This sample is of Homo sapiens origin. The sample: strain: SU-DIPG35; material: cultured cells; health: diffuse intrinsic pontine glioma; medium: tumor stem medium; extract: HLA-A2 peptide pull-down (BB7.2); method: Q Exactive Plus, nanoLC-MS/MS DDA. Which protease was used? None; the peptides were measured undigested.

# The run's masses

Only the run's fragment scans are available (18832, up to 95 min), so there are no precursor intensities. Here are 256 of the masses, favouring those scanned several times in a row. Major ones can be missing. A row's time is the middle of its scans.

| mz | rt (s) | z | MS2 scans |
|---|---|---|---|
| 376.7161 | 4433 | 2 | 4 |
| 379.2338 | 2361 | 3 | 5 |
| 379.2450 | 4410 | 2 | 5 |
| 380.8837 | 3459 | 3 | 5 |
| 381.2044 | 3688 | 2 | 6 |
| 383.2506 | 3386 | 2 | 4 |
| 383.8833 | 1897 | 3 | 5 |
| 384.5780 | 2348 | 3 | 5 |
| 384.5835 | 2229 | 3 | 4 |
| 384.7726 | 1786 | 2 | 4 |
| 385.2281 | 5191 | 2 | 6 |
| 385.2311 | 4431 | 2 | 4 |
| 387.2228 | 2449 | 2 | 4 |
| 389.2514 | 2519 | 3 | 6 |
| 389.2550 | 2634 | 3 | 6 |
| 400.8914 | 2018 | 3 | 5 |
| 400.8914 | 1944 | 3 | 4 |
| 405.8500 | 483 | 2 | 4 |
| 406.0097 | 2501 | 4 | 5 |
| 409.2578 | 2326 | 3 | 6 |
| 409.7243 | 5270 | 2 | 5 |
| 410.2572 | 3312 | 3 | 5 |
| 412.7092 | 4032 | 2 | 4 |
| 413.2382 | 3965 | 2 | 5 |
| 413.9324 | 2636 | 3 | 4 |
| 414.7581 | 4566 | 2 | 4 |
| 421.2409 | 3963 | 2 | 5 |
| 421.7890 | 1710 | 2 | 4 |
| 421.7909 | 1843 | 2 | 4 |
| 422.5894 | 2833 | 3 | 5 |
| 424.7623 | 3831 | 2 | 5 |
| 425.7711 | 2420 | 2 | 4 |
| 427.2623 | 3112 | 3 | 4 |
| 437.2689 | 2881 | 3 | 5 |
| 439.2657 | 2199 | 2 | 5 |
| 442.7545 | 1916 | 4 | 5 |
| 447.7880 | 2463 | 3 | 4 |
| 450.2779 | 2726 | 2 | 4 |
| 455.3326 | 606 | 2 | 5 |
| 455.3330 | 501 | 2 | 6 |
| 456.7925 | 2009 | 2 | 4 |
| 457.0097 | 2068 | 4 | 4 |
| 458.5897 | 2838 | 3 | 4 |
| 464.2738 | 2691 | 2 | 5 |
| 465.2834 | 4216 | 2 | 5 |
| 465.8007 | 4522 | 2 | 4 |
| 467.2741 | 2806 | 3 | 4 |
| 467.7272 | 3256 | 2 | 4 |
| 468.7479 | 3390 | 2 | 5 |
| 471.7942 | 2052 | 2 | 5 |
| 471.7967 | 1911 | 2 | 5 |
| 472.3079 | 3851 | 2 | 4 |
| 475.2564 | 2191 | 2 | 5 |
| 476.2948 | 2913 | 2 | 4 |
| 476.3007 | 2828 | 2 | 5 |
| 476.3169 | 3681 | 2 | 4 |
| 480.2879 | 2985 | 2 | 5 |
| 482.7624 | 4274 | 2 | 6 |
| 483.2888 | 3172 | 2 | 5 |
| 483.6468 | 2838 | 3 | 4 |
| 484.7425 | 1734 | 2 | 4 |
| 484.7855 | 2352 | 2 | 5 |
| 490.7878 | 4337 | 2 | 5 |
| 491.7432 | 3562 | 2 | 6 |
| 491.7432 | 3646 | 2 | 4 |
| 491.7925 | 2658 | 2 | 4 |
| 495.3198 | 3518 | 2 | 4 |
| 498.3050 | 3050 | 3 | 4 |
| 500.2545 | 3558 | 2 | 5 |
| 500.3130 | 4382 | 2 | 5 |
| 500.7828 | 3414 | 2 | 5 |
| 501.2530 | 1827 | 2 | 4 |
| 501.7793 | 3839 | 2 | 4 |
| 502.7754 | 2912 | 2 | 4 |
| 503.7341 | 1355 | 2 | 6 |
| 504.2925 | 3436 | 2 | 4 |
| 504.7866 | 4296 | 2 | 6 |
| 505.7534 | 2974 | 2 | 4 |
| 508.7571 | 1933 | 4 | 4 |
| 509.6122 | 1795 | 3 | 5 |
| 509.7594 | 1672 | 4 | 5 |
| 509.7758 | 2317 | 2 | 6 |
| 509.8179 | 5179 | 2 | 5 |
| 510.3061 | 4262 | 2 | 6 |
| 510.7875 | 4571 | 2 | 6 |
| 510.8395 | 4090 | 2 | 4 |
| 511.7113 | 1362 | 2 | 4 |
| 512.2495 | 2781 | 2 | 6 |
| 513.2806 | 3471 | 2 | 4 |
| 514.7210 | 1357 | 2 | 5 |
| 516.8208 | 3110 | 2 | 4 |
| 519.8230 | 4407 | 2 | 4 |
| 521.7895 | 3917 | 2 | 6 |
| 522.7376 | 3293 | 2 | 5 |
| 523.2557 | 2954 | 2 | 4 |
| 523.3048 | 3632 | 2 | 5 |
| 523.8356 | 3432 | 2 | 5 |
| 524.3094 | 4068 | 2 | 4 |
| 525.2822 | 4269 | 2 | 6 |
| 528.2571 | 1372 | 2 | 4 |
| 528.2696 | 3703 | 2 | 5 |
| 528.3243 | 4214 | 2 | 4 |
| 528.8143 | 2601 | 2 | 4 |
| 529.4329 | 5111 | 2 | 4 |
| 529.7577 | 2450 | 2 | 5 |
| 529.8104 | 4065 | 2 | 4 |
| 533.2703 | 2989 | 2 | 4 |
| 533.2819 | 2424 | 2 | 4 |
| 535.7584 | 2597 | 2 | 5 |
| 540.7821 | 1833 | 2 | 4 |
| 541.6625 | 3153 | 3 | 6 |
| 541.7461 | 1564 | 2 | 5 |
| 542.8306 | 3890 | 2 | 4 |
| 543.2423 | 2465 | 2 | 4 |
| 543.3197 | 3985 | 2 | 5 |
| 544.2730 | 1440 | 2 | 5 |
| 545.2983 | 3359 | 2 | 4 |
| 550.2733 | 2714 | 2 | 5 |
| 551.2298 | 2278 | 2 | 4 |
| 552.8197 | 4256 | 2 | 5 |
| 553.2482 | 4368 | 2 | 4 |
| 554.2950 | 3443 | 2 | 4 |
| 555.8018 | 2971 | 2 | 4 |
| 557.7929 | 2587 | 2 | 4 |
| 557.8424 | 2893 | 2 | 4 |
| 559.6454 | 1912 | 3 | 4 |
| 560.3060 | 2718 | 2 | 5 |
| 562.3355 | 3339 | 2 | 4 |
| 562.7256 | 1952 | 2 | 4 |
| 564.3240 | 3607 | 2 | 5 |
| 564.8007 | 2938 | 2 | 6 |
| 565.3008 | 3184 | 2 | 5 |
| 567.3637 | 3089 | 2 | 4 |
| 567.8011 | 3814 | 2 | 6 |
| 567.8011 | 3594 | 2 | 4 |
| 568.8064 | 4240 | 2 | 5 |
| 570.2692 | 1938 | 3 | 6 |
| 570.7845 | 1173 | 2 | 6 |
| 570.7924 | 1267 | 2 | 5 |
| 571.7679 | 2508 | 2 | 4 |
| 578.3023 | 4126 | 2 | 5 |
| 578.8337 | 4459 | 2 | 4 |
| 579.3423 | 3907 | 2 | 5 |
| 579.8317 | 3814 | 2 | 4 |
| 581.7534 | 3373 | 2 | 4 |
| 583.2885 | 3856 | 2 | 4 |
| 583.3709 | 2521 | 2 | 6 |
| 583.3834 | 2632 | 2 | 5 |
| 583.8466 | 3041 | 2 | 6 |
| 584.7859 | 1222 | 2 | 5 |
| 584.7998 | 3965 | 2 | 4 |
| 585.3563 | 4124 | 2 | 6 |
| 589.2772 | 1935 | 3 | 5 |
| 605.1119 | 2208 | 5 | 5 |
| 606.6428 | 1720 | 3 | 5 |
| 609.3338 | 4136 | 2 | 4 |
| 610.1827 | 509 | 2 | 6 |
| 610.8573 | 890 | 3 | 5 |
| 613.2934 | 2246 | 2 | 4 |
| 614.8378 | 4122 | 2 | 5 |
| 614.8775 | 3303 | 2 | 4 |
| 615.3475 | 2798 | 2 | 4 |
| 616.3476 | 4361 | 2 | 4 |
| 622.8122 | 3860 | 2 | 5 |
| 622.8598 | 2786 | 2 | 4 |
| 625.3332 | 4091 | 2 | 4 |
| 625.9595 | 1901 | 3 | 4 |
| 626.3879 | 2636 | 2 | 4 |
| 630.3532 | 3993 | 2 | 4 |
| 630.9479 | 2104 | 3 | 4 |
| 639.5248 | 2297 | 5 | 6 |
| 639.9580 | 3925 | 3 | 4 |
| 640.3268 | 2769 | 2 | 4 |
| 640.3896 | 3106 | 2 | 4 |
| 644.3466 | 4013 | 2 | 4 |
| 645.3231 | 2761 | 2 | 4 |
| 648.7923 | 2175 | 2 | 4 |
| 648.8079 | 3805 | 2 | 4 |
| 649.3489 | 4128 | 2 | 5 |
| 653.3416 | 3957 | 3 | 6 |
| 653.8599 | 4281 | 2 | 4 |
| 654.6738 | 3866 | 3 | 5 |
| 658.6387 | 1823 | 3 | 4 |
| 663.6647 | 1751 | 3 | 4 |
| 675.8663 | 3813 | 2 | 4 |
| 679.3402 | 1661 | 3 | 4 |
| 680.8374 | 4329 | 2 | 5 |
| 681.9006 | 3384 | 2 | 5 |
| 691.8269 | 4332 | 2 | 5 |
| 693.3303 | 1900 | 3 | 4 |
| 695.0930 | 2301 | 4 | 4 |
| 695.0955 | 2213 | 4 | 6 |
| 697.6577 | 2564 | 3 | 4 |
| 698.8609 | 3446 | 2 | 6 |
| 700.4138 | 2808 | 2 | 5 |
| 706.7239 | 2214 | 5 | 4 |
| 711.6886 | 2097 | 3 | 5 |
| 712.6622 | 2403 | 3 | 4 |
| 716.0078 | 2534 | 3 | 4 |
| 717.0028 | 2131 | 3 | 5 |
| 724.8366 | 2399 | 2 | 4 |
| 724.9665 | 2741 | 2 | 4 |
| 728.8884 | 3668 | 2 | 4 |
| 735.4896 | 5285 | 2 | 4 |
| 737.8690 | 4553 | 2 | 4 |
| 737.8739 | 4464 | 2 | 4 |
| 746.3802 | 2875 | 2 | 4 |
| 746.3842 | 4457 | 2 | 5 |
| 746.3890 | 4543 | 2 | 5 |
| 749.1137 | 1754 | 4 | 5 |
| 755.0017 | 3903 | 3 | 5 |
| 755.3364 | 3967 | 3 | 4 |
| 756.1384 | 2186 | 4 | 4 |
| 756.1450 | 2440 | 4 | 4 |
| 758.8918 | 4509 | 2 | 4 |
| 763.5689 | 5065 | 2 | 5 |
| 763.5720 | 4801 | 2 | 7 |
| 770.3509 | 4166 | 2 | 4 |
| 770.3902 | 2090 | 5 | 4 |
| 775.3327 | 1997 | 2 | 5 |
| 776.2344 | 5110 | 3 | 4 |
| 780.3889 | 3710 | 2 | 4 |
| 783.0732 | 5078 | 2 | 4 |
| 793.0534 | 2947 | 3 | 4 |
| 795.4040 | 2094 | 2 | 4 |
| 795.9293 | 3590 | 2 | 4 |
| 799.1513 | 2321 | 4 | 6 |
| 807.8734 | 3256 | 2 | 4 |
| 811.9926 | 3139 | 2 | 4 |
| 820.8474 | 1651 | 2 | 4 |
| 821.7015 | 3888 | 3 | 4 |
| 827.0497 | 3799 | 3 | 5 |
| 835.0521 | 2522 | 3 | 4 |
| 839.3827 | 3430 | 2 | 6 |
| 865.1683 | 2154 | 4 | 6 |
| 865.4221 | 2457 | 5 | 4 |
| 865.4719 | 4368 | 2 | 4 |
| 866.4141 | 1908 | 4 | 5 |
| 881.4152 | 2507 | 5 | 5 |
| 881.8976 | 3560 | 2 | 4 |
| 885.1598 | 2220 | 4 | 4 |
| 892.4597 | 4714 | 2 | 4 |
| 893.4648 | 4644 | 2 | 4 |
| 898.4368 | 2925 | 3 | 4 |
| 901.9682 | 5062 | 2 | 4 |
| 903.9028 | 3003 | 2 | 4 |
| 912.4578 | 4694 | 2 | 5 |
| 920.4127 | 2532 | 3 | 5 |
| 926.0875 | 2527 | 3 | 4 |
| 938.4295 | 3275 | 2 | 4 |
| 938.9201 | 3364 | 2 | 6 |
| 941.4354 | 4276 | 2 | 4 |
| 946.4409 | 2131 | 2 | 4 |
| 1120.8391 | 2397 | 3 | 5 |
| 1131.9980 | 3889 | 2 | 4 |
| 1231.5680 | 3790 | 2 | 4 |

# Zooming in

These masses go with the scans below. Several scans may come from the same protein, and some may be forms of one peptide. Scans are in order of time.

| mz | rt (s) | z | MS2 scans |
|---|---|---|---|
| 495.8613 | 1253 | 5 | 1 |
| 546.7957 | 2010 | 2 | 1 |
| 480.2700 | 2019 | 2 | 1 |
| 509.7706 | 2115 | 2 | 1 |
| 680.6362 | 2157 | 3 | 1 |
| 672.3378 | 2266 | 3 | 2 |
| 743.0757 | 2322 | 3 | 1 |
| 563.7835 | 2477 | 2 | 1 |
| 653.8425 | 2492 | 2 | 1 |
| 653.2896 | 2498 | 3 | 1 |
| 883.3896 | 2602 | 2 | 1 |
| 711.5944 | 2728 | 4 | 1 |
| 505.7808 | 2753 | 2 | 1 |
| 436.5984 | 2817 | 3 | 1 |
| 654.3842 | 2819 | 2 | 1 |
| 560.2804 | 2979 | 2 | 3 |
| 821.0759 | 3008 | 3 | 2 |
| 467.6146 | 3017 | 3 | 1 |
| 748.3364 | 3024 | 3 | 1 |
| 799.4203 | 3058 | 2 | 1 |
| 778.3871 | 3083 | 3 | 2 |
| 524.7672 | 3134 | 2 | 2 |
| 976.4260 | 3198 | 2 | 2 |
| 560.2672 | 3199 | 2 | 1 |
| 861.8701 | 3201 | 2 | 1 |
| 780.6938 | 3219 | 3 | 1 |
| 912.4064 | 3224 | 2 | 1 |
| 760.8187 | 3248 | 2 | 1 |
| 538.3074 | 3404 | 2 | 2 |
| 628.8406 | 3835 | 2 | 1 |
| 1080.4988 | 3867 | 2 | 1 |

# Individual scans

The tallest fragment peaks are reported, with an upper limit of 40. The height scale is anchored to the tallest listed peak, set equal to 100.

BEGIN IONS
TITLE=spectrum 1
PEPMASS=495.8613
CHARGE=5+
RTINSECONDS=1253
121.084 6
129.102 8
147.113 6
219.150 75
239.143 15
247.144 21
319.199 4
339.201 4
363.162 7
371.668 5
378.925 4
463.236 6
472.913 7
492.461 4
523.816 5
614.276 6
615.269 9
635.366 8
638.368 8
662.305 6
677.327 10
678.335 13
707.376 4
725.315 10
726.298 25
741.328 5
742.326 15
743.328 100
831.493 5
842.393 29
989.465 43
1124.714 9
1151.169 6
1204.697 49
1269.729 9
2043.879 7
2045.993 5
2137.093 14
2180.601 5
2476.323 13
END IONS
What each peak is: {"y(1) +K": 147.113, "y(7)": 831.493, "y(9)++ +SK": 523.816, "y(11) +SA": 1204.697, "y(12)++ +A": 638.368, "y(20)": 2137.093, "b(4)": 339.201, "y(1)-H2O": 129.102, "p-NH3^5": 492.461}
Match: PAAVTESKEGTEASASKGLEKKEK, probability 0.90
From: Signal peptide peptidase (HM13, Q8TCT9)

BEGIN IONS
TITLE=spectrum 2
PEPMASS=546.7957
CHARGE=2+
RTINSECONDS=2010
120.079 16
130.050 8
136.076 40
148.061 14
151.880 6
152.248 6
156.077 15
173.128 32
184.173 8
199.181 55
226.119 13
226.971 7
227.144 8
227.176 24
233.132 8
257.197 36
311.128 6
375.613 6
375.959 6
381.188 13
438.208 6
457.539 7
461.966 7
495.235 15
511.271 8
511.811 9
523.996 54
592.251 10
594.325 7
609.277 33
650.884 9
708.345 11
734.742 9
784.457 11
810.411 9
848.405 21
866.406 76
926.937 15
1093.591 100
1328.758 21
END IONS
What each peak is: {"y(1) +H": 156.077, "y(3) +PQ": 381.188, "y(4) +G": 438.208, "y(5) +G": 495.235, "y(6) +N": 609.277, "y(7) +V": 708.345, "y(9) +GT": 866.406, "b(2) +LL": 227.176, "y(6)-NH3": 592.251, "y(9)-H2O": 848.405, "a(2)": 199.181}
Match: LLGTVNGGPQH, probability 0.99
From: Zinc transporter ZIP1 (SLC39A1, Q9NY26)

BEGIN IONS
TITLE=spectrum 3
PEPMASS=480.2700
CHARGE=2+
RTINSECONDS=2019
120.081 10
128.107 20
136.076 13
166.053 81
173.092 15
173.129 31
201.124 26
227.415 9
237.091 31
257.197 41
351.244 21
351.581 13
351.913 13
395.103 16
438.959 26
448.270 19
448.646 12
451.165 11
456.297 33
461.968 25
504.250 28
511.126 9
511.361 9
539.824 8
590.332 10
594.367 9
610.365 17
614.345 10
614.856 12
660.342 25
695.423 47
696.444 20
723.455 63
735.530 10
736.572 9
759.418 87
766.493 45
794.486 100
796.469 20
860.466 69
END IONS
What each peak is: {"y(1) +M[+15.9949]": 166.053, "y(2) +A": 237.091, "y(5) +PGL": 504.250, "y(6) +R": 660.342, "y(7) +V": 759.418, "y(8) +T": 860.466, "b(2) +VT": 201.124, "b(4) +VR": 456.297, "b(6) +PG": 610.365, "b(7) +L": 723.455, "b(8) +A": 794.486, "y(2)-CH4SO": 173.092, "y(7)-CH4SO": 695.423, "y(8)-CH4SO": 796.469, "a(2)": 173.129, "a(8)": 766.493, "p-CH4SO++": 448.270}
Match: VTVRPGLAM[+15.9949], probability 0.99
From: D-dopachrome decarboxylase (DDT, P30046) (or a close relative)

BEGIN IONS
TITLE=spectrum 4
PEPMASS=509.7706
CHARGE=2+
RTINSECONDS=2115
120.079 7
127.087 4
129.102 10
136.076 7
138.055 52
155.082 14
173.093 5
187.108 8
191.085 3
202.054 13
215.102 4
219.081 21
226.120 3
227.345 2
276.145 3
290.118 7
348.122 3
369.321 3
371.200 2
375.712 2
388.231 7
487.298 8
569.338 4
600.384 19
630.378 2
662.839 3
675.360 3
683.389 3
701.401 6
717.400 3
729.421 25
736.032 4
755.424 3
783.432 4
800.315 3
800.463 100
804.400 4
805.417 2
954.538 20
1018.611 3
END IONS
What each peak is: {"y(3) +RNV": 388.231, "y(4) +V": 487.298, "y(5) +L": 600.384, "y(6) +E": 729.421, "y(7) +A": 800.463, "b(2) +AM[+15.9949]": 219.081, "b(3) +A": 290.118, "y(2)-NH3": 215.102, "y(3)-NH3": 371.200, "y(7)-NH3": 783.432, "b(2)-CH4SO": 155.082, "b(3)-CH4SO": 226.120, "a(2)": 191.085, "internal M[+15.9949]AE": 348.122}
Match: AM[+15.9949]AELVRNV, probability 0.99
From: Splicing regulator ARVCF (ARVCF, O00192)

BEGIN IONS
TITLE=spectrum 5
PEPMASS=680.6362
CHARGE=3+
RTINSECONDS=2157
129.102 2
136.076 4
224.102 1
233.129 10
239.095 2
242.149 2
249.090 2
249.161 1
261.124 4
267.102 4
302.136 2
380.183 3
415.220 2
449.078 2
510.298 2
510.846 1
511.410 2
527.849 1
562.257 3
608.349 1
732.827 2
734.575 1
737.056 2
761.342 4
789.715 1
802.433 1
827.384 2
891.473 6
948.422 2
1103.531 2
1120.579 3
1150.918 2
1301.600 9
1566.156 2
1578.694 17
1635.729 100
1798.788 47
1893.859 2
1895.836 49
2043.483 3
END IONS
What each peak is: {"y(14)": 1301.600, "y(15)++ +Y": 732.827, "y(16)++ +G": 761.342, "y(17) +G": 1578.694, "y(18) +G": 1635.729, "y(19) +Y": 1798.788, "y(20) +P": 1895.836, "y(20)++": 948.422, "b(3)-H2O": 224.102, "internal PY-CO": 233.129, "internal PY": 261.124, "immonium Y": 136.076}
Match: GSPYGGGYGSGGGSGGYGSRRF, probability 0.90
From: Heterogeneous nuclear ribonucleoprotein A3 (HNRNPA3, P51991)

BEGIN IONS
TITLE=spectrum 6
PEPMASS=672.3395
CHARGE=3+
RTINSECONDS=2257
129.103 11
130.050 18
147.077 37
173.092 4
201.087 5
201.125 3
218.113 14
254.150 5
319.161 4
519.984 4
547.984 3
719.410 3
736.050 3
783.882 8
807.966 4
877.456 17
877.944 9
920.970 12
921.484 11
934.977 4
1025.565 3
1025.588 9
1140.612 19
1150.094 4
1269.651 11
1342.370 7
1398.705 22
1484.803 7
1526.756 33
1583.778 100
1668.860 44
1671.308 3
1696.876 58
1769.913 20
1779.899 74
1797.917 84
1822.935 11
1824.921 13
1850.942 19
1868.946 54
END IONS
What each peak is: {"y(1) +Q": 147.077, "y(2) +A": 218.113, "y(3) +T": 319.161, "b(9)": 1025.588, "b(10) +D": 1140.612, "b(11) +E": 1269.651, "b(12) +E": 1398.705, "b(13) +Q": 1526.756, "b(14) +G": 1583.778, "b(15) +L": 1696.876, "b(16) +T": 1797.917, "b(17) +A": 1868.946, "b(17)++": 934.977, "y(1)-NH3": 130.050, "y(2)-NH3": 201.087, "b(14)-NH3++": 783.882, "b(16)-H2O": 1779.899, "b(17)-H2O": 1850.942, "a(15)": 1668.860, "a(16)": 1769.913, "internal TA": 173.092, "internal LS": 201.125}
Match: LRRVLSGQDDEEQGLTAQ, probability 0.99
From: Vesicle transport protein SFT2A (SFT2D1, Q8WV19)

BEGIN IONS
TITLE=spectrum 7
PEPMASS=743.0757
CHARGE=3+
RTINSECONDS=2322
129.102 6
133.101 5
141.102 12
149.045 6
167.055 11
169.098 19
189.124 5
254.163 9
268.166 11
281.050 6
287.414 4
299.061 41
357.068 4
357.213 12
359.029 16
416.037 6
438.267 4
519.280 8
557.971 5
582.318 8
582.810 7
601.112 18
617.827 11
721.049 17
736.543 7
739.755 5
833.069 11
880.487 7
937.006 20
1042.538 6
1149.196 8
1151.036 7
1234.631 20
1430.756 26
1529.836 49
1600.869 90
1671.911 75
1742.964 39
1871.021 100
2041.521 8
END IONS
What each peak is: {"y(2) +VA": 189.124, "y(4) +PA": 357.213, "b(2) +RP": 254.163, "b(4) +HQ": 519.280, "b(10)++": 582.318, "b(11) +A": 1234.631, "b(11)++": 617.827, "b(13) +PV": 1430.756, "b(14) +V": 1529.836, "b(15) +A": 1600.869, "b(16) +A": 1671.911, "b(17) +A": 1742.964, "b(18) +Q": 1871.021, "internal AP-CO": 141.102, "internal AP": 169.098, "internal APV": 268.166}
Match: RPHQPPPPQQAPVVAAAQPAVA, probability 0.99
From: Nucleus accumbens-associated protein 1 (NACC1, Q96RE7)

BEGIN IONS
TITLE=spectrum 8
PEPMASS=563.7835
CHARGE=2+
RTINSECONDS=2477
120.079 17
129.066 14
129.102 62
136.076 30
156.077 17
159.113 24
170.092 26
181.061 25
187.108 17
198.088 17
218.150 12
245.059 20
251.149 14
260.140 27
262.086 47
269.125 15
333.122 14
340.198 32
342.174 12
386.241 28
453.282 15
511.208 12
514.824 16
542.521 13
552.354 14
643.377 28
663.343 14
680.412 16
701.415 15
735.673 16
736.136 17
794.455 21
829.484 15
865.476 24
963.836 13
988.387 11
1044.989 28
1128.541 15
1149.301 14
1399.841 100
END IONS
What each peak is: {"y(3) +HLA": 340.198, "y(4) +I": 453.282, "y(5) +V": 552.354, "y(7) +GA": 680.412, "y(8) +N": 794.455, "y(9) +A": 865.476, "b(2) +NM[+15.9949]": 262.086, "b(3) +A": 333.122, "b(2)-CH4SO": 198.088, "b(2)-NH3": 245.059, "b(3)-CH4SO": 269.125}
Match: NM[+15.9949]ANGAVIHLA, probability 0.99
From: Splicing factor 3A subunit 1 (SF3A1, Q15459)

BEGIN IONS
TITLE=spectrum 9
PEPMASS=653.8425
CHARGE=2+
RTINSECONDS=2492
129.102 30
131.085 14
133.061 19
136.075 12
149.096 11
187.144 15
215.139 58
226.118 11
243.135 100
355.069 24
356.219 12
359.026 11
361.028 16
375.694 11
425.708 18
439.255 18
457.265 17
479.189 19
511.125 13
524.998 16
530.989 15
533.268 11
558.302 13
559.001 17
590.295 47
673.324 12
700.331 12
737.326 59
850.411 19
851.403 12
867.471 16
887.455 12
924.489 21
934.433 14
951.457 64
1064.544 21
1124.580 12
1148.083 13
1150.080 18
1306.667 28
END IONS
What each peak is: {"y(1) +N": 133.061, "y(5)": 533.268, "y(6) +G": 590.295, "y(7) +M[+15.9949]": 737.326, "y(8) +L": 850.411, "y(8)++": 425.708, "y(9) +T": 951.457, "y(10) +I": 1064.544, "b(2) +LE": 243.135, "b(3) +I": 356.219, "b(4) +T": 457.265, "y(7)-CH4SO": 673.324, "y(9)-CH4SO": 887.455, "y(9)-NH3": 934.433, "b(4)-H2O": 439.255, "a(2)": 215.139, "p": 1306.667}
Match: LEITLM[+15.9949]GKQGSN, probability 0.99
From: Cullin-5 (CUL5, Q93034)

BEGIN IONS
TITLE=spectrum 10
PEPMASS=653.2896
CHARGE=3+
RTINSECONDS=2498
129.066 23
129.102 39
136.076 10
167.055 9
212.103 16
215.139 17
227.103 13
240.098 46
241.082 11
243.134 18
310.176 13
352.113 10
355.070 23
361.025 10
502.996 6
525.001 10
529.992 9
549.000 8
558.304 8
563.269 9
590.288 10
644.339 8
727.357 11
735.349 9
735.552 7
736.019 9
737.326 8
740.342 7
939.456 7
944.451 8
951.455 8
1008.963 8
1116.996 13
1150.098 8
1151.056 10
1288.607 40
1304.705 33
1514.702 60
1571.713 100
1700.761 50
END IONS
What each peak is: {"y(2) +KY": 310.176, "y(7)": 939.456, "y(8)++ +W": 563.269, "y(9) +Y": 1288.607, "y(11) +PE": 1514.702, "y(12) +G": 1571.713, "y(13) +E": 1700.761, "b(2)-H2O": 240.098, "b(2)-NH3": 241.082, "internal PE": 227.103, "immonium Y": 136.076}
Match: EQEGPEYWDRETQKY, probability 0.99
From: HLA class I histocompatibility antigen, C alpha chain (HLA-C, P10321)

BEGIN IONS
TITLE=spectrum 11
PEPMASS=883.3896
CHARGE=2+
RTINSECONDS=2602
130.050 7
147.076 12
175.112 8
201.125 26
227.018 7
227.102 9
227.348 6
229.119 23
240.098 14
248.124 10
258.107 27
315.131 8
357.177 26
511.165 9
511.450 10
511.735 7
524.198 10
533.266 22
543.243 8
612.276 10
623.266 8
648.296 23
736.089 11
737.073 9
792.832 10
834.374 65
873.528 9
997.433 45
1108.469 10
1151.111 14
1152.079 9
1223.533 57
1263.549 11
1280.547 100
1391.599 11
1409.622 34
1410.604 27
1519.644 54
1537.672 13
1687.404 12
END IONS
What each peak is: {"y(1) +Q": 147.076, "y(2) +T": 248.124, "y(4) +RE": 533.266, "y(5) +D": 648.296, "y(6) +W": 834.374, "y(7) +Y": 997.433, "y(9) +PE": 1223.533, "y(9)++": 612.276, "y(10) +G": 1280.547, "y(11) +E": 1409.622, "y(12) +Q": 1537.672, "b(2) +VE": 229.119, "b(3) +Q": 357.177, "b(5) +EG": 543.243, "y(1)-NH3": 130.050, "y(8)-H2O": 1108.469, "y(10)-NH3": 1263.549, "y(11)-H2O": 1391.599, "y(12)-H2O": 1519.644, "b(6)-NH3": 623.266, "a(2)": 201.125, "internal PE": 227.102, "internal EQ-H2O": 240.098, "internal EQ": 258.107, "internal QEG": 315.131}
Match: VEQEGPEYWDRETQ, probability 0.99
From: HLA class I histocompatibility antigen, C alpha chain (HLA-C, P10321)

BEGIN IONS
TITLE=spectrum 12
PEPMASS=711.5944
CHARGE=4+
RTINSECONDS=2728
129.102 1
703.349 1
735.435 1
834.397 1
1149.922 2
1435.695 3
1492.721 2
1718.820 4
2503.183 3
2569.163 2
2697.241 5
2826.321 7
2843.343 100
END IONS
What each peak is: {"y(20)+++": 834.397, "b(12)": 1435.695, "b(13) +G": 1492.721, "b(15) +PE": 1718.820, "b(21)": 2569.163, "b(22) +Q": 2697.241, "y(1)-H2O": 129.102, "p": 2843.343}
Match: RGEPRAPWVEQEGPEYWDRETQK, probability 0.90
From: HLA class I histocompatibility antigen, C alpha chain (HLA-C, P10321)

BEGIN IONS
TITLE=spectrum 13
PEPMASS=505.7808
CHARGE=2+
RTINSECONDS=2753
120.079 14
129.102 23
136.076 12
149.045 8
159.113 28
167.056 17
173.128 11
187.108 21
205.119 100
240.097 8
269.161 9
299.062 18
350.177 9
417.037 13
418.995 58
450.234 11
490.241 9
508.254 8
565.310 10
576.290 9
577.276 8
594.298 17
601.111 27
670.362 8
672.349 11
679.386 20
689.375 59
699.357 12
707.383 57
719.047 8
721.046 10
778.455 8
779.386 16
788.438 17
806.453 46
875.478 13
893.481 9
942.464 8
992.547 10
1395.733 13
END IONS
What each peak is: {"y(2) +SV": 205.119, "b(6)": 594.298, "b(7) +L": 707.383, "b(8) +V": 806.453, "b(9) +S": 893.481, "y(2)-H2O": 187.108, "b(5)-NH3": 490.241, "b(6)-H2O": 576.290, "b(6)-NH3": 577.276, "b(7)-H2O": 689.375, "b(8)-H2O": 788.438, "b(9)-H2O": 875.478, "a(7)": 679.386, "a(8)": 778.455}
Match: QLHAGSLVSV, probability 0.90
From: Mitofusin-2 (MFN2, O95140)

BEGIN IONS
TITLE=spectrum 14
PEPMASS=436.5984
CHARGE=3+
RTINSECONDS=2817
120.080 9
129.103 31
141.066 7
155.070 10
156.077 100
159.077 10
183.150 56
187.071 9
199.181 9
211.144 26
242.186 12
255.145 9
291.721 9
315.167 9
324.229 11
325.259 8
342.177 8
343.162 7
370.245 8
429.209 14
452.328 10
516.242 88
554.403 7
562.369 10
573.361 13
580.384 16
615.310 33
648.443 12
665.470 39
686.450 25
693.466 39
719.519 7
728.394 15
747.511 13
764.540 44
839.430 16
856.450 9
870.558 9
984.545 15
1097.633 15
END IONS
What each peak is: {"y(1) +H": 156.077, "y(2) +V": 255.145, "y(3) +S": 342.177, "y(4) +S": 429.209, "y(5) +S": 516.242, "y(6) +V": 615.310, "y(7) +L": 728.394, "y(8) +Q": 856.450, "y(9) +K": 984.545, "y(10) +L": 1097.633, "b(2) +PI": 211.144, "b(3) +L": 324.229, "b(4) +K": 452.328, "b(5) +Q": 580.384, "b(6) +L": 693.466, "y(8)-NH3": 839.430, "b(5)-H2O": 562.369, "a(2)": 183.150, "a(6)": 665.470, "internal LK": 242.186, "internal LKQ": 370.245}
Match: PILKQLVSSSVH, probability 0.99
From: Cdc42 effector protein 4 (CDC42EP4, Q9H3Q1)

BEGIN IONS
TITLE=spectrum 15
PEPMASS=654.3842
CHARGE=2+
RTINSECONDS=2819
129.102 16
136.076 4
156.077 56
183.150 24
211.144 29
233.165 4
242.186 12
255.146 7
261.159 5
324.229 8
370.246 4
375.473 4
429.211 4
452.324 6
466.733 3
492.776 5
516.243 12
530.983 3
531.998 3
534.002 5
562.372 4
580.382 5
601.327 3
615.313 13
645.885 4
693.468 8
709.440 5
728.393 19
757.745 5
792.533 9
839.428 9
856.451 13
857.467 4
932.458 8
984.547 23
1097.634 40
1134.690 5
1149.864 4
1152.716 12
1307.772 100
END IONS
Same neutral mass as scan 14, at another charge and at about the same time. Recurring here: that scan's y(2), y(4), y(5), y(6), y(7), y(8), y(9) and y(10).
What each peak is: {"y(1) +H": 156.077, "y(2) +V": 255.146, "y(4) +SS": 429.211, "y(5) +S": 516.243, "y(6) +V": 615.313, "y(7) +L": 728.393, "y(8) +Q": 856.451, "y(9) +K": 984.547, "y(9)++": 492.776, "y(10) +L": 1097.634, "b(2) +PI": 211.144, "b(3) +L": 324.229, "b(4) +K": 452.324, "b(5) +Q": 580.382, "b(6) +L": 693.468, "b(7) +V": 792.533, "y(8)-NH3": 839.428, "b(5)-H2O": 562.372, "b(11)-H2O": 1134.690, "a(2)": 183.150, "p": 1307.772, "internal LK": 242.186, "internal LKQ": 370.246}
Match: PILKQLVSSSVH, probability 0.99
From: Cdc42 effector protein 4 (CDC42EP4, Q9H3Q1)

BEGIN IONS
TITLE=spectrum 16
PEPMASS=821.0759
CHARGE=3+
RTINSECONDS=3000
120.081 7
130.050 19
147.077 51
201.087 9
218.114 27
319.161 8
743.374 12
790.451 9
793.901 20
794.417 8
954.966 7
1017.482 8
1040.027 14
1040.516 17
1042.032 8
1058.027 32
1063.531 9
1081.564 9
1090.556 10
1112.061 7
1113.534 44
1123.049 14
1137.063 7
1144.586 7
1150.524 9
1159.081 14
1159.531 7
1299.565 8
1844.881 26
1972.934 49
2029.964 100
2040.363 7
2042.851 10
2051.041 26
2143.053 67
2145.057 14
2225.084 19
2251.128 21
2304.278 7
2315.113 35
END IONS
Compared with scan 6, this peptide measures about 446.21 Da heavier. The peaks in common include scan 6's y(1), y(2) and y(3). Moved by the same mass: scan 6's b(12) to 1844.881 (b(15) here), b(13) to 1972.934 (b(16) here), b(14) to 2029.964 (b(17) here), b(15) to 2143.053 (b(18) here), b(17) to 2315.113 (b(20) here).
What each peak is: {"y(1) +Q": 147.077, "y(2) +A": 218.114, "y(3) +T": 319.161, "b(13)++": 793.901, "b(15) +EE": 1844.881, "b(16) +Q": 1972.934, "b(17) +G": 2029.964, "b(18) +L": 2143.053, "b(20) +TA": 2315.113, "y(1)-NH3": 130.050, "y(2)-NH3": 201.087, "b(19)-H2O++": 1113.534, "b(20)-CH4SO": 2251.128}
Match: [+42.0106]-M[+15.9949]EKLRRVLSGQDDEEQGLTAQ, probability 0.90
From: Vesicle transport protein SFT2A (SFT2D1, Q8WV19)

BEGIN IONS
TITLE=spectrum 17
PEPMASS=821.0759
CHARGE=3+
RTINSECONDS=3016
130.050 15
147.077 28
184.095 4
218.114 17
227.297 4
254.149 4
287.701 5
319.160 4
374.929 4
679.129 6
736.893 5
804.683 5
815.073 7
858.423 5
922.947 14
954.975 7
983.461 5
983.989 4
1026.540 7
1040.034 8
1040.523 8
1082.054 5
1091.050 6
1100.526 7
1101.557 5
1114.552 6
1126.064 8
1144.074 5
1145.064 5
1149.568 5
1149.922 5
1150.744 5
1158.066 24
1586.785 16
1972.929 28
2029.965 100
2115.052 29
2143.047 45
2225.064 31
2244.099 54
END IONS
Same precursor as scan 16 and at about the same time. Recurring here: that scan's b(16), b(17), b(18), y(1), y(2) and y(3).
What each peak is: {"y(1) +Q": 147.077, "y(2) +A": 218.114, "y(3) +T": 319.160, "b(13)": 1586.785, "b(14)++ +E": 858.423, "b(15)++ +E": 922.947, "b(16) +Q": 1972.929, "b(17) +G": 2029.965, "b(18) +L": 2143.047, "b(19) +T": 2244.099, "b(20)++ +A": 1158.066, "y(1)-NH3": 130.050, "b(20)-NH3++": 1149.568, "a(18)": 2115.052, "p-H2O+++": 815.073}
Match: [+42.0106]-M[+15.9949]EKLRRVLSGQDDEEQGLTAQ, probability 0.90
From: Vesicle transport protein SFT2A (SFT2D1, Q8WV19)

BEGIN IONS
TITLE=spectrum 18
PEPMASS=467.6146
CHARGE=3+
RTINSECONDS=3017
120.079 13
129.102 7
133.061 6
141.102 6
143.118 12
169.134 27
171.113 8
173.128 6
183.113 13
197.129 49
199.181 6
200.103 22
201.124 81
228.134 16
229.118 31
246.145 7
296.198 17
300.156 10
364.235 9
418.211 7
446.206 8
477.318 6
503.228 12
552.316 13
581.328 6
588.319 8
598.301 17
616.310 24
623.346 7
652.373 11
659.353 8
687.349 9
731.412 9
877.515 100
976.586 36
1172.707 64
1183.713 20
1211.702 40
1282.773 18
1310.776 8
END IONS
What each peak is: {"y(5)": 581.328, "y(6) +A": 652.373, "y(8) +PK": 877.515, "y(9) +V": 976.586, "y(11) +PV": 1172.707, "b(2) +DL": 229.118, "y(1)-H2O": 129.102, "a(2)": 201.124, "internal GL-CO": 143.118, "internal PV-CO": 169.134, "internal GL": 171.113, "internal PV": 197.129, "internal PVV": 296.198}
Match: DLPVVPKATYGLK, probability 0.90
From: Cdc42 effector protein 4 (CDC42EP4, Q9H3Q1)

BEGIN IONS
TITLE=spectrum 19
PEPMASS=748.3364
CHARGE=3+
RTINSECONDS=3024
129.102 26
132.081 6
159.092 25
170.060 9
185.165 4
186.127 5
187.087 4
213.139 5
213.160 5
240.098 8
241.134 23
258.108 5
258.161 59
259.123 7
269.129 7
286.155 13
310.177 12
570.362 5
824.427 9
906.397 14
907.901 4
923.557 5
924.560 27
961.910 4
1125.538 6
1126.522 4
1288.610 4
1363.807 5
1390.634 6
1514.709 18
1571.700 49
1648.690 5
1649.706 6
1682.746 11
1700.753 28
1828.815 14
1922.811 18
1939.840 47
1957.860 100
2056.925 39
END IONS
Relative to scan 10, this peptide measures about 285.14 Da heavier. Shared peaks include that scan's y(2), y(9), y(11), y(12) and y(13).
What each peak is: {"y(2) +KY": 310.177, "y(6)": 824.427, "y(8) +WD": 1125.538, "y(9) +Y": 1288.610, "y(11) +PE": 1514.709, "y(12) +G": 1571.700, "y(13) +E": 1700.753, "y(14) +Q": 1828.815, "y(15) +E": 1957.860, "y(16) +V": 2056.925, "b(2) +WV": 286.155, "y(13)-H2O": 1682.746, "y(14)-NH3++": 906.397, "y(15)-H2O": 1939.840, "a(2)": 258.161, "internal EQ-H2O": 240.098, "internal EQ": 258.108, "immonium W": 159.092}
Match: WVEQEGPEYWDRETQKY, probability 0.99
From: HLA class I histocompatibility antigen, C alpha chain (HLA-C, P10321)

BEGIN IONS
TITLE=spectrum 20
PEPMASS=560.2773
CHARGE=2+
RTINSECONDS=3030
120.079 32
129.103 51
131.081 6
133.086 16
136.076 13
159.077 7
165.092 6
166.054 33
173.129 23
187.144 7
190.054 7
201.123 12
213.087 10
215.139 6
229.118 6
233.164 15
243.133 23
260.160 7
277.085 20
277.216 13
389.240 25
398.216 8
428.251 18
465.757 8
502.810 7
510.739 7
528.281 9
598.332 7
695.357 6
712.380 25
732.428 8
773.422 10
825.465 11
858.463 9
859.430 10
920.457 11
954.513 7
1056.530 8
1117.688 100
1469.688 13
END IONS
What each peak is: {"y(1) +M[+15.9949]": 166.054, "b(3) +FLH": 398.216, "b(4)++ +S": 243.133, "b(5) +L": 598.332, "b(6) +N": 712.380, "b(7) +I": 825.465, "b(8) +E": 954.513, "y(2)-H2O": 277.085, "b(6)-NH3": 695.357, "a(2)": 233.164, "p-CH4SO++": 528.281, "internal SLNI": 428.251, "immonium F": 120.079}
Match: FLHSLNIEM[+15.9949], probability 0.99
From: Histone lysine demethylase PHF8 (PHF8, Q9UPP1)

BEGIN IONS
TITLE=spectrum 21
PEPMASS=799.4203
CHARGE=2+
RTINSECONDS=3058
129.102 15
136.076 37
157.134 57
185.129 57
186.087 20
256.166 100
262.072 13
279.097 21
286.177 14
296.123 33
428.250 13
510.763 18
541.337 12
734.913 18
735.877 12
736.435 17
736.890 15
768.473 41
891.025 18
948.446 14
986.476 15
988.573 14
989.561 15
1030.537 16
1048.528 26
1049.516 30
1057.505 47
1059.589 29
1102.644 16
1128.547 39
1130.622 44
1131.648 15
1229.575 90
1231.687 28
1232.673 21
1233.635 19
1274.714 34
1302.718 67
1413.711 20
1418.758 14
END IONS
What each peak is: {"y(2) +NY": 296.123, "y(9)": 986.476, "y(10) +A": 1057.505, "y(11) +A": 1128.547, "y(12) +T": 1229.575, "y(14) +AL": 1413.711, "b(2) +AI": 185.129, "b(3) +A": 256.166, "b(6) +LTA": 541.337, "b(8) +AR": 768.473, "b(10) +YG": 988.573, "b(11) +A": 1059.589, "b(12) +A": 1130.622, "b(13) +T": 1231.687, "b(14) +A": 1302.718, "y(2)-NH3": 279.097, "a(2)": 157.134, "a(12)": 1102.644, "internal AN": 186.087, "internal ALT": 286.177, "immonium Y": 136.076}
Match: AIALTAARYGAATANY, probability 0.99
From: Glycerol-3-phosphate dehydrogenase, mitochondrial (GPD2, P43304)

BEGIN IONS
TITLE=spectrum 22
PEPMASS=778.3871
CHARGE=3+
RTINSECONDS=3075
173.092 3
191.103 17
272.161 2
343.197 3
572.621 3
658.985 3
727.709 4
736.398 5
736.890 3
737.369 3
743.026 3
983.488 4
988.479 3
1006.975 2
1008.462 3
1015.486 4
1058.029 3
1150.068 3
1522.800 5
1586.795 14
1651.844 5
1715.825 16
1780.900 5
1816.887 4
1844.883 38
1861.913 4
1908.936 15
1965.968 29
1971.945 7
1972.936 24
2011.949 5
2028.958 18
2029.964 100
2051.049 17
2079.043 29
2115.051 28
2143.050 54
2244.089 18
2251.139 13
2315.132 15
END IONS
Relative to scan 16, this peptide measures about 128.07 Da lighter. Shared peaks include that scan's b(15), b(16), b(17) and b(18).
What each peak is: {"y(2) +TA": 191.103, "b(13)": 1586.795, "b(14) +E": 1715.825, "b(15) +E": 1844.883, "b(16) +Q": 1972.936, "b(17) +G": 2029.964, "b(17)++": 1015.486, "b(18) +L": 2143.050, "b(19) +T": 2244.089, "y(2)-H2O": 173.092, "y(4)-H2O": 343.197, "b(13)-CH4SO": 1522.800, "b(14)-CH4SO": 1651.844, "b(16)-CH4SO": 1908.936, "b(17)-CH4SO": 1965.968, "b(17)-H2O": 2011.949, "b(17)-NH3++": 1006.975, "b(18)-CH4SO": 2079.043, "a(15)": 1816.887, "a(18)": 2115.051, "internal GLT": 272.161}
Match: [+42.0106]-M[+15.9949]EKLRRVLSGQDDEEQGLTA, probability 0.90
From: Vesicle transport protein SFT2A (SFT2D1, Q8WV19)

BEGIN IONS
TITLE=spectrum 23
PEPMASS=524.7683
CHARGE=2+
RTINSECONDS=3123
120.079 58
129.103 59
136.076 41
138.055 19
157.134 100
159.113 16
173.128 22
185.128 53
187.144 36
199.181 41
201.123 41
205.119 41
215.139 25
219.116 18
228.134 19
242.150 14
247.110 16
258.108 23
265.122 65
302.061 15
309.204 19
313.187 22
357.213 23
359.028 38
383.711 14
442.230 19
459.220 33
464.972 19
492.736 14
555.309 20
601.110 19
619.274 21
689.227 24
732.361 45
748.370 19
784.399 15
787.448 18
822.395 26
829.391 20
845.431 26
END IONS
What each peak is: {"y(2) +M[+15.9949]V": 265.122, "b(2) +AL": 185.128, "b(3) +Q": 313.187, "b(4) +E": 442.230, "b(5) +L": 555.309, "y(2)-CH4SO": 201.123, "y(2)-H2O": 247.110, "a(2)": 157.134}
Match: ALQELTQM[+15.9949]V, probability 0.99
From: Protein capicua homolog (CIC, Q96RK0)

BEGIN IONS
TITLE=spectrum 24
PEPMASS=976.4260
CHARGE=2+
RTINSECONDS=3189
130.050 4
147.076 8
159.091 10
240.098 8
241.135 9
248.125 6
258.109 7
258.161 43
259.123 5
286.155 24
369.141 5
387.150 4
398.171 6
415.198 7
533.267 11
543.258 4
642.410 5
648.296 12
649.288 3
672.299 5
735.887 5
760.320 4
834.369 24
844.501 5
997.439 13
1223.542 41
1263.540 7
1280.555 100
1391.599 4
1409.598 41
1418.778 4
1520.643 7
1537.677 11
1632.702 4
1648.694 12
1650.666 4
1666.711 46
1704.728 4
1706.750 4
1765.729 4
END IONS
Relative to scan 11, the neutral mass is about 186.07 Da heavier. Recurring here: scan 11's y(2), y(4), y(5), y(6), y(7), y(9), y(10) and y(11). Moved by the same mass: that scan's b(2) to 415.198 (b(3) here), b(3) to 543.258 (b(4) here).
What each peak is: {"y(1) +Q": 147.076, "y(2) +T": 248.125, "y(4) +RE": 533.267, "y(5) +D": 648.296, "y(6) +W": 834.369, "y(7) +Y": 997.439, "y(9) +PE": 1223.542, "y(10) +G": 1280.555, "y(11) +E": 1409.598, "y(13) +EQ": 1666.711, "b(2) +WV": 286.155, "b(3) +E": 415.198, "b(4) +Q": 543.258, "b(5) +E": 672.299, "b(13)": 1704.728, "y(1)-NH3": 130.050, "y(10)-NH3": 1263.540, "y(11)-H2O": 1391.599, "y(12)-NH3": 1520.643, "y(12)-H2O++": 760.320, "y(13)-H2O": 1648.694, "a(2)": 258.161, "internal EQ-H2O": 240.098, "internal EQ": 258.109, "internal EQE-H2O": 369.141, "internal EQE": 387.150, "immonium W": 159.091}
Match: WVEQEGPEYWDRETQ, probability 0.99
From: HLA class I histocompatibility antigen, C alpha chain (HLA-C, P10321)

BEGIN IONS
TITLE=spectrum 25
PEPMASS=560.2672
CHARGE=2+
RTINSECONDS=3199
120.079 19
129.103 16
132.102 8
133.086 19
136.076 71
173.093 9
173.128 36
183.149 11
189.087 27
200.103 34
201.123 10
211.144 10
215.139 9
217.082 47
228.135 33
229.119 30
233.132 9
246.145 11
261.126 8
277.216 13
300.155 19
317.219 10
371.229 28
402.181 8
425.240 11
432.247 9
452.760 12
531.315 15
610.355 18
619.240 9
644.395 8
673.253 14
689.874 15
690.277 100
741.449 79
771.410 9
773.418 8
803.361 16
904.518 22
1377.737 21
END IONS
What each peak is: {"y(2) +QV": 246.145, "b(2) +M[+15.9949]L": 261.126, "b(5) +DEN": 619.240, "b(6) +A": 690.277, "b(7) +I": 803.361, "y(2)-H2O": 228.135, "y(2)-NH3": 229.119, "y(3)-NH3": 300.155, "b(6)-NH3": 673.253, "a(2)": 233.132}
Match: M[+15.9949]LDENAIAQV, probability 0.99
From: Tetratricopeptide repeat protein 8 (TTC8, Q8TAM2)
Another precursor seems to contribute: SEYPIVDGKL (2+, m/z 560.80): y(1) 132.102, b(2) 217.082, y(3) 317.219, y(4) 432.247, y(5) 531.315, y(6) 644.395, y(7) 741.449, y(8) 904.518

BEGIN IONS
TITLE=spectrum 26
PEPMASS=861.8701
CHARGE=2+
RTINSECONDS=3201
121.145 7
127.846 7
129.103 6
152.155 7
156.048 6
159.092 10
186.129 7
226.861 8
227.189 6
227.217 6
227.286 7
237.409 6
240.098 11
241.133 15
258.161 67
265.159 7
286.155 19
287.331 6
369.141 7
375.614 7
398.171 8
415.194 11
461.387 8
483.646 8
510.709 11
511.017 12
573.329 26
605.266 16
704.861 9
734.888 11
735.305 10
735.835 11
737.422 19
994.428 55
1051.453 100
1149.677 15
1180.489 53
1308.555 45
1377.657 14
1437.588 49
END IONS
Against scan 24, this peptide measures about 229.11 Da lighter. Shared peaks include scan 24's b(2) and b(3). Shifted by that mass: scan 24's y(6) to 605.266 (y(4) here), y(9) to 994.428 (y(7) here), y(10) to 1051.453 (y(8) here), y(11) to 1180.489 (y(9) here), y(13) to 1437.588 (y(11) here).
What each peak is: {"y(4)": 605.266, "y(7) +PEY": 994.428, "y(8) +G": 1051.453, "y(9) +E": 1180.489, "y(10) +Q": 1308.555, "y(11) +E": 1437.588, "b(2) +WV": 286.155, "b(3) +E": 415.194, "a(2)": 258.161, "immonium W": 159.092}
Match: WVEQEGPEYWDRE, probability 0.99
From: HLA class I histocompatibility antigen, C alpha chain (HLA-C, P10321)

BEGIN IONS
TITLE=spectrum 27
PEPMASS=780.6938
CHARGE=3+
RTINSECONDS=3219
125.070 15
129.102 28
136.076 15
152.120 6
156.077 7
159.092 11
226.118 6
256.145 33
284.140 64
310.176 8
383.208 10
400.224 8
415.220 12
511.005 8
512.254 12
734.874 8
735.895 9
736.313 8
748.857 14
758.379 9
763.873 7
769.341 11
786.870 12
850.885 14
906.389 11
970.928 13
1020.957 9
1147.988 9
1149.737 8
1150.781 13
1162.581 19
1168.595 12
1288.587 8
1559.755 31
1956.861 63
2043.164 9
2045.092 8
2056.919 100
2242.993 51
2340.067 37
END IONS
Against scan 19, the neutral mass is about 97.07 Da heavier. Recurring here: scan 19's y(2), y(9) and y(16).
What each peak is: {"y(2) +KY": 310.176, "y(9)": 1288.587, "y(13)++": 850.885, "y(16) +VEQ": 2056.919, "y(17) +W": 2242.993, "b(2) +PW": 284.140, "b(3) +V": 383.208, "b(4) +E": 512.254, "b(6) +QE": 769.341, "y(11)-H2O++": 748.857, "y(15)-NH3++": 970.928, "b(8)-NH3": 906.389, "a(2)": 256.145, "p": 2340.067, "immonium Y": 136.076, "immonium W": 159.092}
Match: PWVEQEGPEYWDRETQKY, probability 0.90
From: HLA class I histocompatibility antigen, C alpha chain (HLA-C, P10321)

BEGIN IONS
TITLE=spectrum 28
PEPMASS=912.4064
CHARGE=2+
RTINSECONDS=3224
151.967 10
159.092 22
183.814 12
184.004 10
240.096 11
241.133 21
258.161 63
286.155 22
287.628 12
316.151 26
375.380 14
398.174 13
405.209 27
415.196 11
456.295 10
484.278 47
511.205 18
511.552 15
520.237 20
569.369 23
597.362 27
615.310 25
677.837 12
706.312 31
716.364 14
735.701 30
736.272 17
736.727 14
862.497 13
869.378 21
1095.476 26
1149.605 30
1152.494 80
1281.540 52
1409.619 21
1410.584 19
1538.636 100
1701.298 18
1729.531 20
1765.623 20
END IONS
Against scan 26, the neutral mass is about 101.07 Da heavier. Recurring here: that scan's b(2) and b(3). Moved by the same mass: that scan's y(7) to 1095.476 (y(8) here), y(9) to 1281.540 (y(10) here), y(11) to 1538.636 (y(12) here).
What each peak is: {"y(3) +RET": 405.209, "y(4) +D": 520.237, "y(5) +W": 706.312, "y(6) +Y": 869.378, "y(8) +PE": 1095.476, "y(9) +G": 1152.494, "y(10) +E": 1281.540, "y(12) +EQ": 1538.636, "b(2) +WV": 286.155, "b(3) +E": 415.196, "a(2)": 258.161, "immonium W": 159.092}
Match: WVEQEGPEYWDRET, probability 0.99
From: HLA class I histocompatibility antigen, C alpha chain (HLA-C, P10321)

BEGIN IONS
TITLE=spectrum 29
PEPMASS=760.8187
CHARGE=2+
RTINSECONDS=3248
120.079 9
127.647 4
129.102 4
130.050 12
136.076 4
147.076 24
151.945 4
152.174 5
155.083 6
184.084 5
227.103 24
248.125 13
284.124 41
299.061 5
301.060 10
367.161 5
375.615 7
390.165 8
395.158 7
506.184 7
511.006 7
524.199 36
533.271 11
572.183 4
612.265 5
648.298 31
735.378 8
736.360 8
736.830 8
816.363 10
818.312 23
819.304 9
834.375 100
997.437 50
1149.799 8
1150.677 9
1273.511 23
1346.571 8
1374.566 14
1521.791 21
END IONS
Relative to scan 11, this peptide measures about 245.14 Da lighter. Recurring here: scan 11's y(1), y(2), y(4), y(5), y(6), y(7) and y(9)++.
What each peak is: {"y(1) +Q": 147.076, "y(2) +T": 248.125, "y(4) +RE": 533.271, "y(5) +D": 648.298, "y(6) +W": 834.375, "y(7) +Y": 997.437, "y(9)++ +PE": 612.265, "b(4)": 395.158, "b(5) +E": 524.199, "b(10)": 1273.511, "b(11) +T": 1374.566, "y(1)-NH3": 130.050, "y(6)-H2O": 816.363, "b(5)-H2O": 506.184, "a(4)": 367.161, "a(11)": 1346.571, "internal GP": 155.083, "internal PE": 227.103, "internal EGP": 284.124, "internal PEY": 390.165, "immonium Y": 136.076}
Match: [-17.0265]-QEGPEYWDRETQ, probability 0.99
From: HLA class I histocompatibility antigen, C alpha chain (HLA-C, P10321)

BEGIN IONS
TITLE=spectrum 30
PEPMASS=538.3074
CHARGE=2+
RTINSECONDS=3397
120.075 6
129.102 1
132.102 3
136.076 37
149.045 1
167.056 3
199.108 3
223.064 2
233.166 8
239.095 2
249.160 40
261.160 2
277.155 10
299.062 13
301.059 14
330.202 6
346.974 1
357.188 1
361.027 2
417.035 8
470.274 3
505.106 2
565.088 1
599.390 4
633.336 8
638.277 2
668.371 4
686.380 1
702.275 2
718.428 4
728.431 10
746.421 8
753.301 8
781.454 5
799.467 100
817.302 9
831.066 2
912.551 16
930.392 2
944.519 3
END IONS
What each peak is: {"y(1) +L": 132.102, "y(3) +PT": 330.202, "y(5) +RI": 599.390, "y(6) +E": 728.431, "y(7) +A": 799.467, "y(8) +L": 912.551, "b(2) +YL": 277.155, "b(5) +AER": 633.336, "b(6) +I": 746.421, "b(8) +PT": 944.519, "y(7)-H2O": 781.454, "a(2)": 249.160, "a(6)": 718.428, "internal PT": 199.108, "internal AER": 357.188, "internal LAER": 470.274, "immonium Y": 136.076}
Match: YLAERIPTL, probability 0.99
From: Troponin I, slow skeletal muscle (TNNI1, P19237)

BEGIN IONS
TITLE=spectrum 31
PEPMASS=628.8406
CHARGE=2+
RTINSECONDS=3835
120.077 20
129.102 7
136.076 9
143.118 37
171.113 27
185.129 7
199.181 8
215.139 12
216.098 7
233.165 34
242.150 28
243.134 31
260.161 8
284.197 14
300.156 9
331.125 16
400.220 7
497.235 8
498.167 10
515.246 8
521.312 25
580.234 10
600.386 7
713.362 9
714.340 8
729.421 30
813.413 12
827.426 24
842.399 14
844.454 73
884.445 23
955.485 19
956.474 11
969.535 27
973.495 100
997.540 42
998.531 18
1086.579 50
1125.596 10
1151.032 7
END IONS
What each peak is: {"y(2) +QL": 260.161, "y(5) +RAL": 600.386, "y(6) +E": 729.421, "y(7) +D": 844.454, "y(8) +E": 973.495, "y(9) +L": 1086.579, "b(2) +GL": 171.113, "b(3) +L": 284.197, "b(7)": 813.413, "b(8) +A": 884.445, "b(9) +L": 997.540, "b(10) +Q": 1125.596, "y(2)-H2O": 242.150, "y(2)-NH3": 243.134, "y(7)-NH3": 827.426, "y(8)-H2O": 955.485, "y(8)-NH3": 956.474, "a(2)": 143.118, "a(9)": 969.535, "internal AL": 185.129}
Match: GLLEDERALQL, probability 0.99
From: RNA-binding protein MEX3A (MEX3A, A1L020)

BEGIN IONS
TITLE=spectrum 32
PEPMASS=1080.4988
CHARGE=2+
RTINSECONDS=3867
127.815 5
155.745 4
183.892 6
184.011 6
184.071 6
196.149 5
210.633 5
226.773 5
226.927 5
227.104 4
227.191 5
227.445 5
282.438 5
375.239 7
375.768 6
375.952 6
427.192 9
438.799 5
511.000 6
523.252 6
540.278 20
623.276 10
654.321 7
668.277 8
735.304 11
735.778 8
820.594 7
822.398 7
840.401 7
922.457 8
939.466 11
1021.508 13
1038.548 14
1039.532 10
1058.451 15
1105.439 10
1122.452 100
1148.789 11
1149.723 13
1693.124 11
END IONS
What each peak is: {"y(6)": 668.277, "y(12)": 1122.452, "b(4)": 427.192, "b(5) +I": 540.278, "b(6) +N": 654.321, "b(7) +W": 840.401, "b(8) +V": 939.466, "y(12)-CH4SO": 1058.451, "b(5)-NH3": 523.252, "b(7)-H2O": 822.398, "b(9)-NH3": 1021.508, "internal PE": 227.104}
Match: PSQNINWVVPEGGGGPAYNGM[+15.9949], probability 0.90
From: Electron transfer flavoprotein-ubiquinone oxidoreductase, mitochondrial (ETFDH, Q16134)

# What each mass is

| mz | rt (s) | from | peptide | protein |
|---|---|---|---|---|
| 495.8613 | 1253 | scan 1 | PAAVTESKEGTEASASKGLEKKEK | HM13 |
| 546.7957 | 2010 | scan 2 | LLGTVNGGPQH | SLC39A1 |
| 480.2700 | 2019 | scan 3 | VTVRPGLAM[+15.9949] | DDT (or a close relative) |
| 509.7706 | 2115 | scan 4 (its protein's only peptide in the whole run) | AM[+15.9949]AELVRNV | ARVCF (rests on one peptide) |
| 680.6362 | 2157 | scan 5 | GSPYGGGYGSGGGSGGYGSRRF | HNRNPA3 |
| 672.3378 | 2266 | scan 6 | LRRVLSGQDDEEQGLTAQ | SFT2D1 |
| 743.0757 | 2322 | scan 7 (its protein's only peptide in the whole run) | RPHQPPPPQQAPVVAAAQPAVA | NACC1 (rests on one peptide) |
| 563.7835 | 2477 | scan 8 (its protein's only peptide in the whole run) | NM[+15.9949]ANGAVIHLA | SF3A1 (rests on one peptide) |
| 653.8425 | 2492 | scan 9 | LEITLM[+15.9949]GKQGSN | CUL5 |
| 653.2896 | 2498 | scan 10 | EQEGPEYWDRETQKY | HLA-C |
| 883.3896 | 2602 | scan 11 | VEQEGPEYWDRETQ | HLA-C |
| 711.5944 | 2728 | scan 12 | RGEPRAPWVEQEGPEYWDRETQK | HLA-C |
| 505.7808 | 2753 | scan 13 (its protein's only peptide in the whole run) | QLHAGSLVSV | MFN2 (rests on one peptide) |
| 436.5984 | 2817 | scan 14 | PILKQLVSSSVH | CDC42EP4 |
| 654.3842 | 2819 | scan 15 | PILKQLVSSSVH | CDC42EP4 |
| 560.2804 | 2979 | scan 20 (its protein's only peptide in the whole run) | FLHSLNIEM[+15.9949] | PHF8 (rests on one peptide) |
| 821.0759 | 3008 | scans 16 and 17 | [+42.0106]-M[+15.9949]EKLRRVLSGQDDEEQGLTAQ | SFT2D1 |
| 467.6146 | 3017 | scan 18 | DLPVVPKATYGLK | CDC42EP4 |
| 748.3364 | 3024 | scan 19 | WVEQEGPEYWDRETQKY | HLA-C |
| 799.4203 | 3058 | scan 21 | AIALTAARYGAATANY | GPD2 |
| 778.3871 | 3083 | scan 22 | [+42.0106]-M[+15.9949]EKLRRVLSGQDDEEQGLTA | SFT2D1 |
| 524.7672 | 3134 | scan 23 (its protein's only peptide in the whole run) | ALQELTQM[+15.9949]V | CIC (rests on one peptide) |
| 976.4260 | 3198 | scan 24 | WVEQEGPEYWDRETQ | HLA-C |
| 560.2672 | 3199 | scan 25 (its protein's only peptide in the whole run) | M[+15.9949]LDENAIAQV | TTC8 (rests on one peptide) |
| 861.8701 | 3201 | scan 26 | WVEQEGPEYWDRE | HLA-C |
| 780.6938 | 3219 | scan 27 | PWVEQEGPEYWDRETQKY | HLA-C |
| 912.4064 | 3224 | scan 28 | WVEQEGPEYWDRET | HLA-C |
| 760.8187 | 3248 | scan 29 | [-17.0265]-QEGPEYWDRETQ | HLA-C |
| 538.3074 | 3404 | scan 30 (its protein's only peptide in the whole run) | YLAERIPTL | TNNI1 (rests on one peptide) |
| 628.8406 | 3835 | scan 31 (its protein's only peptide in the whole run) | GLLEDERALQL | MEX3A (rests on one peptide) |
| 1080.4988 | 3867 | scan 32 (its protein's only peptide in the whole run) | PSQNINWVVPEGGGGPAYNGM[+15.9949] | ETFDH (rests on one peptide) |

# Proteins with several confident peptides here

- Scans 6, 16, 17 and 22: 3 peptides of Vesicle transport protein SFT2A (SFT2D1, Q8WV19). These scans cover residues 1-21 of its 159 residues.
- Scans 10, 11, 12, 19, 24, 26, 27, 28 and 29: 9 peptides of HLA class I histocompatibility antigen, C alpha chain (HLA-C, P10321). These scans cover residues 68-91 of its 366 residues.
- Scans 14, 15 and 18: 2 peptides of Cdc42 effector protein 4 (CDC42EP4, Q9H3Q1). These scans cover residues 2-13 and 189-201 of its 356 residues.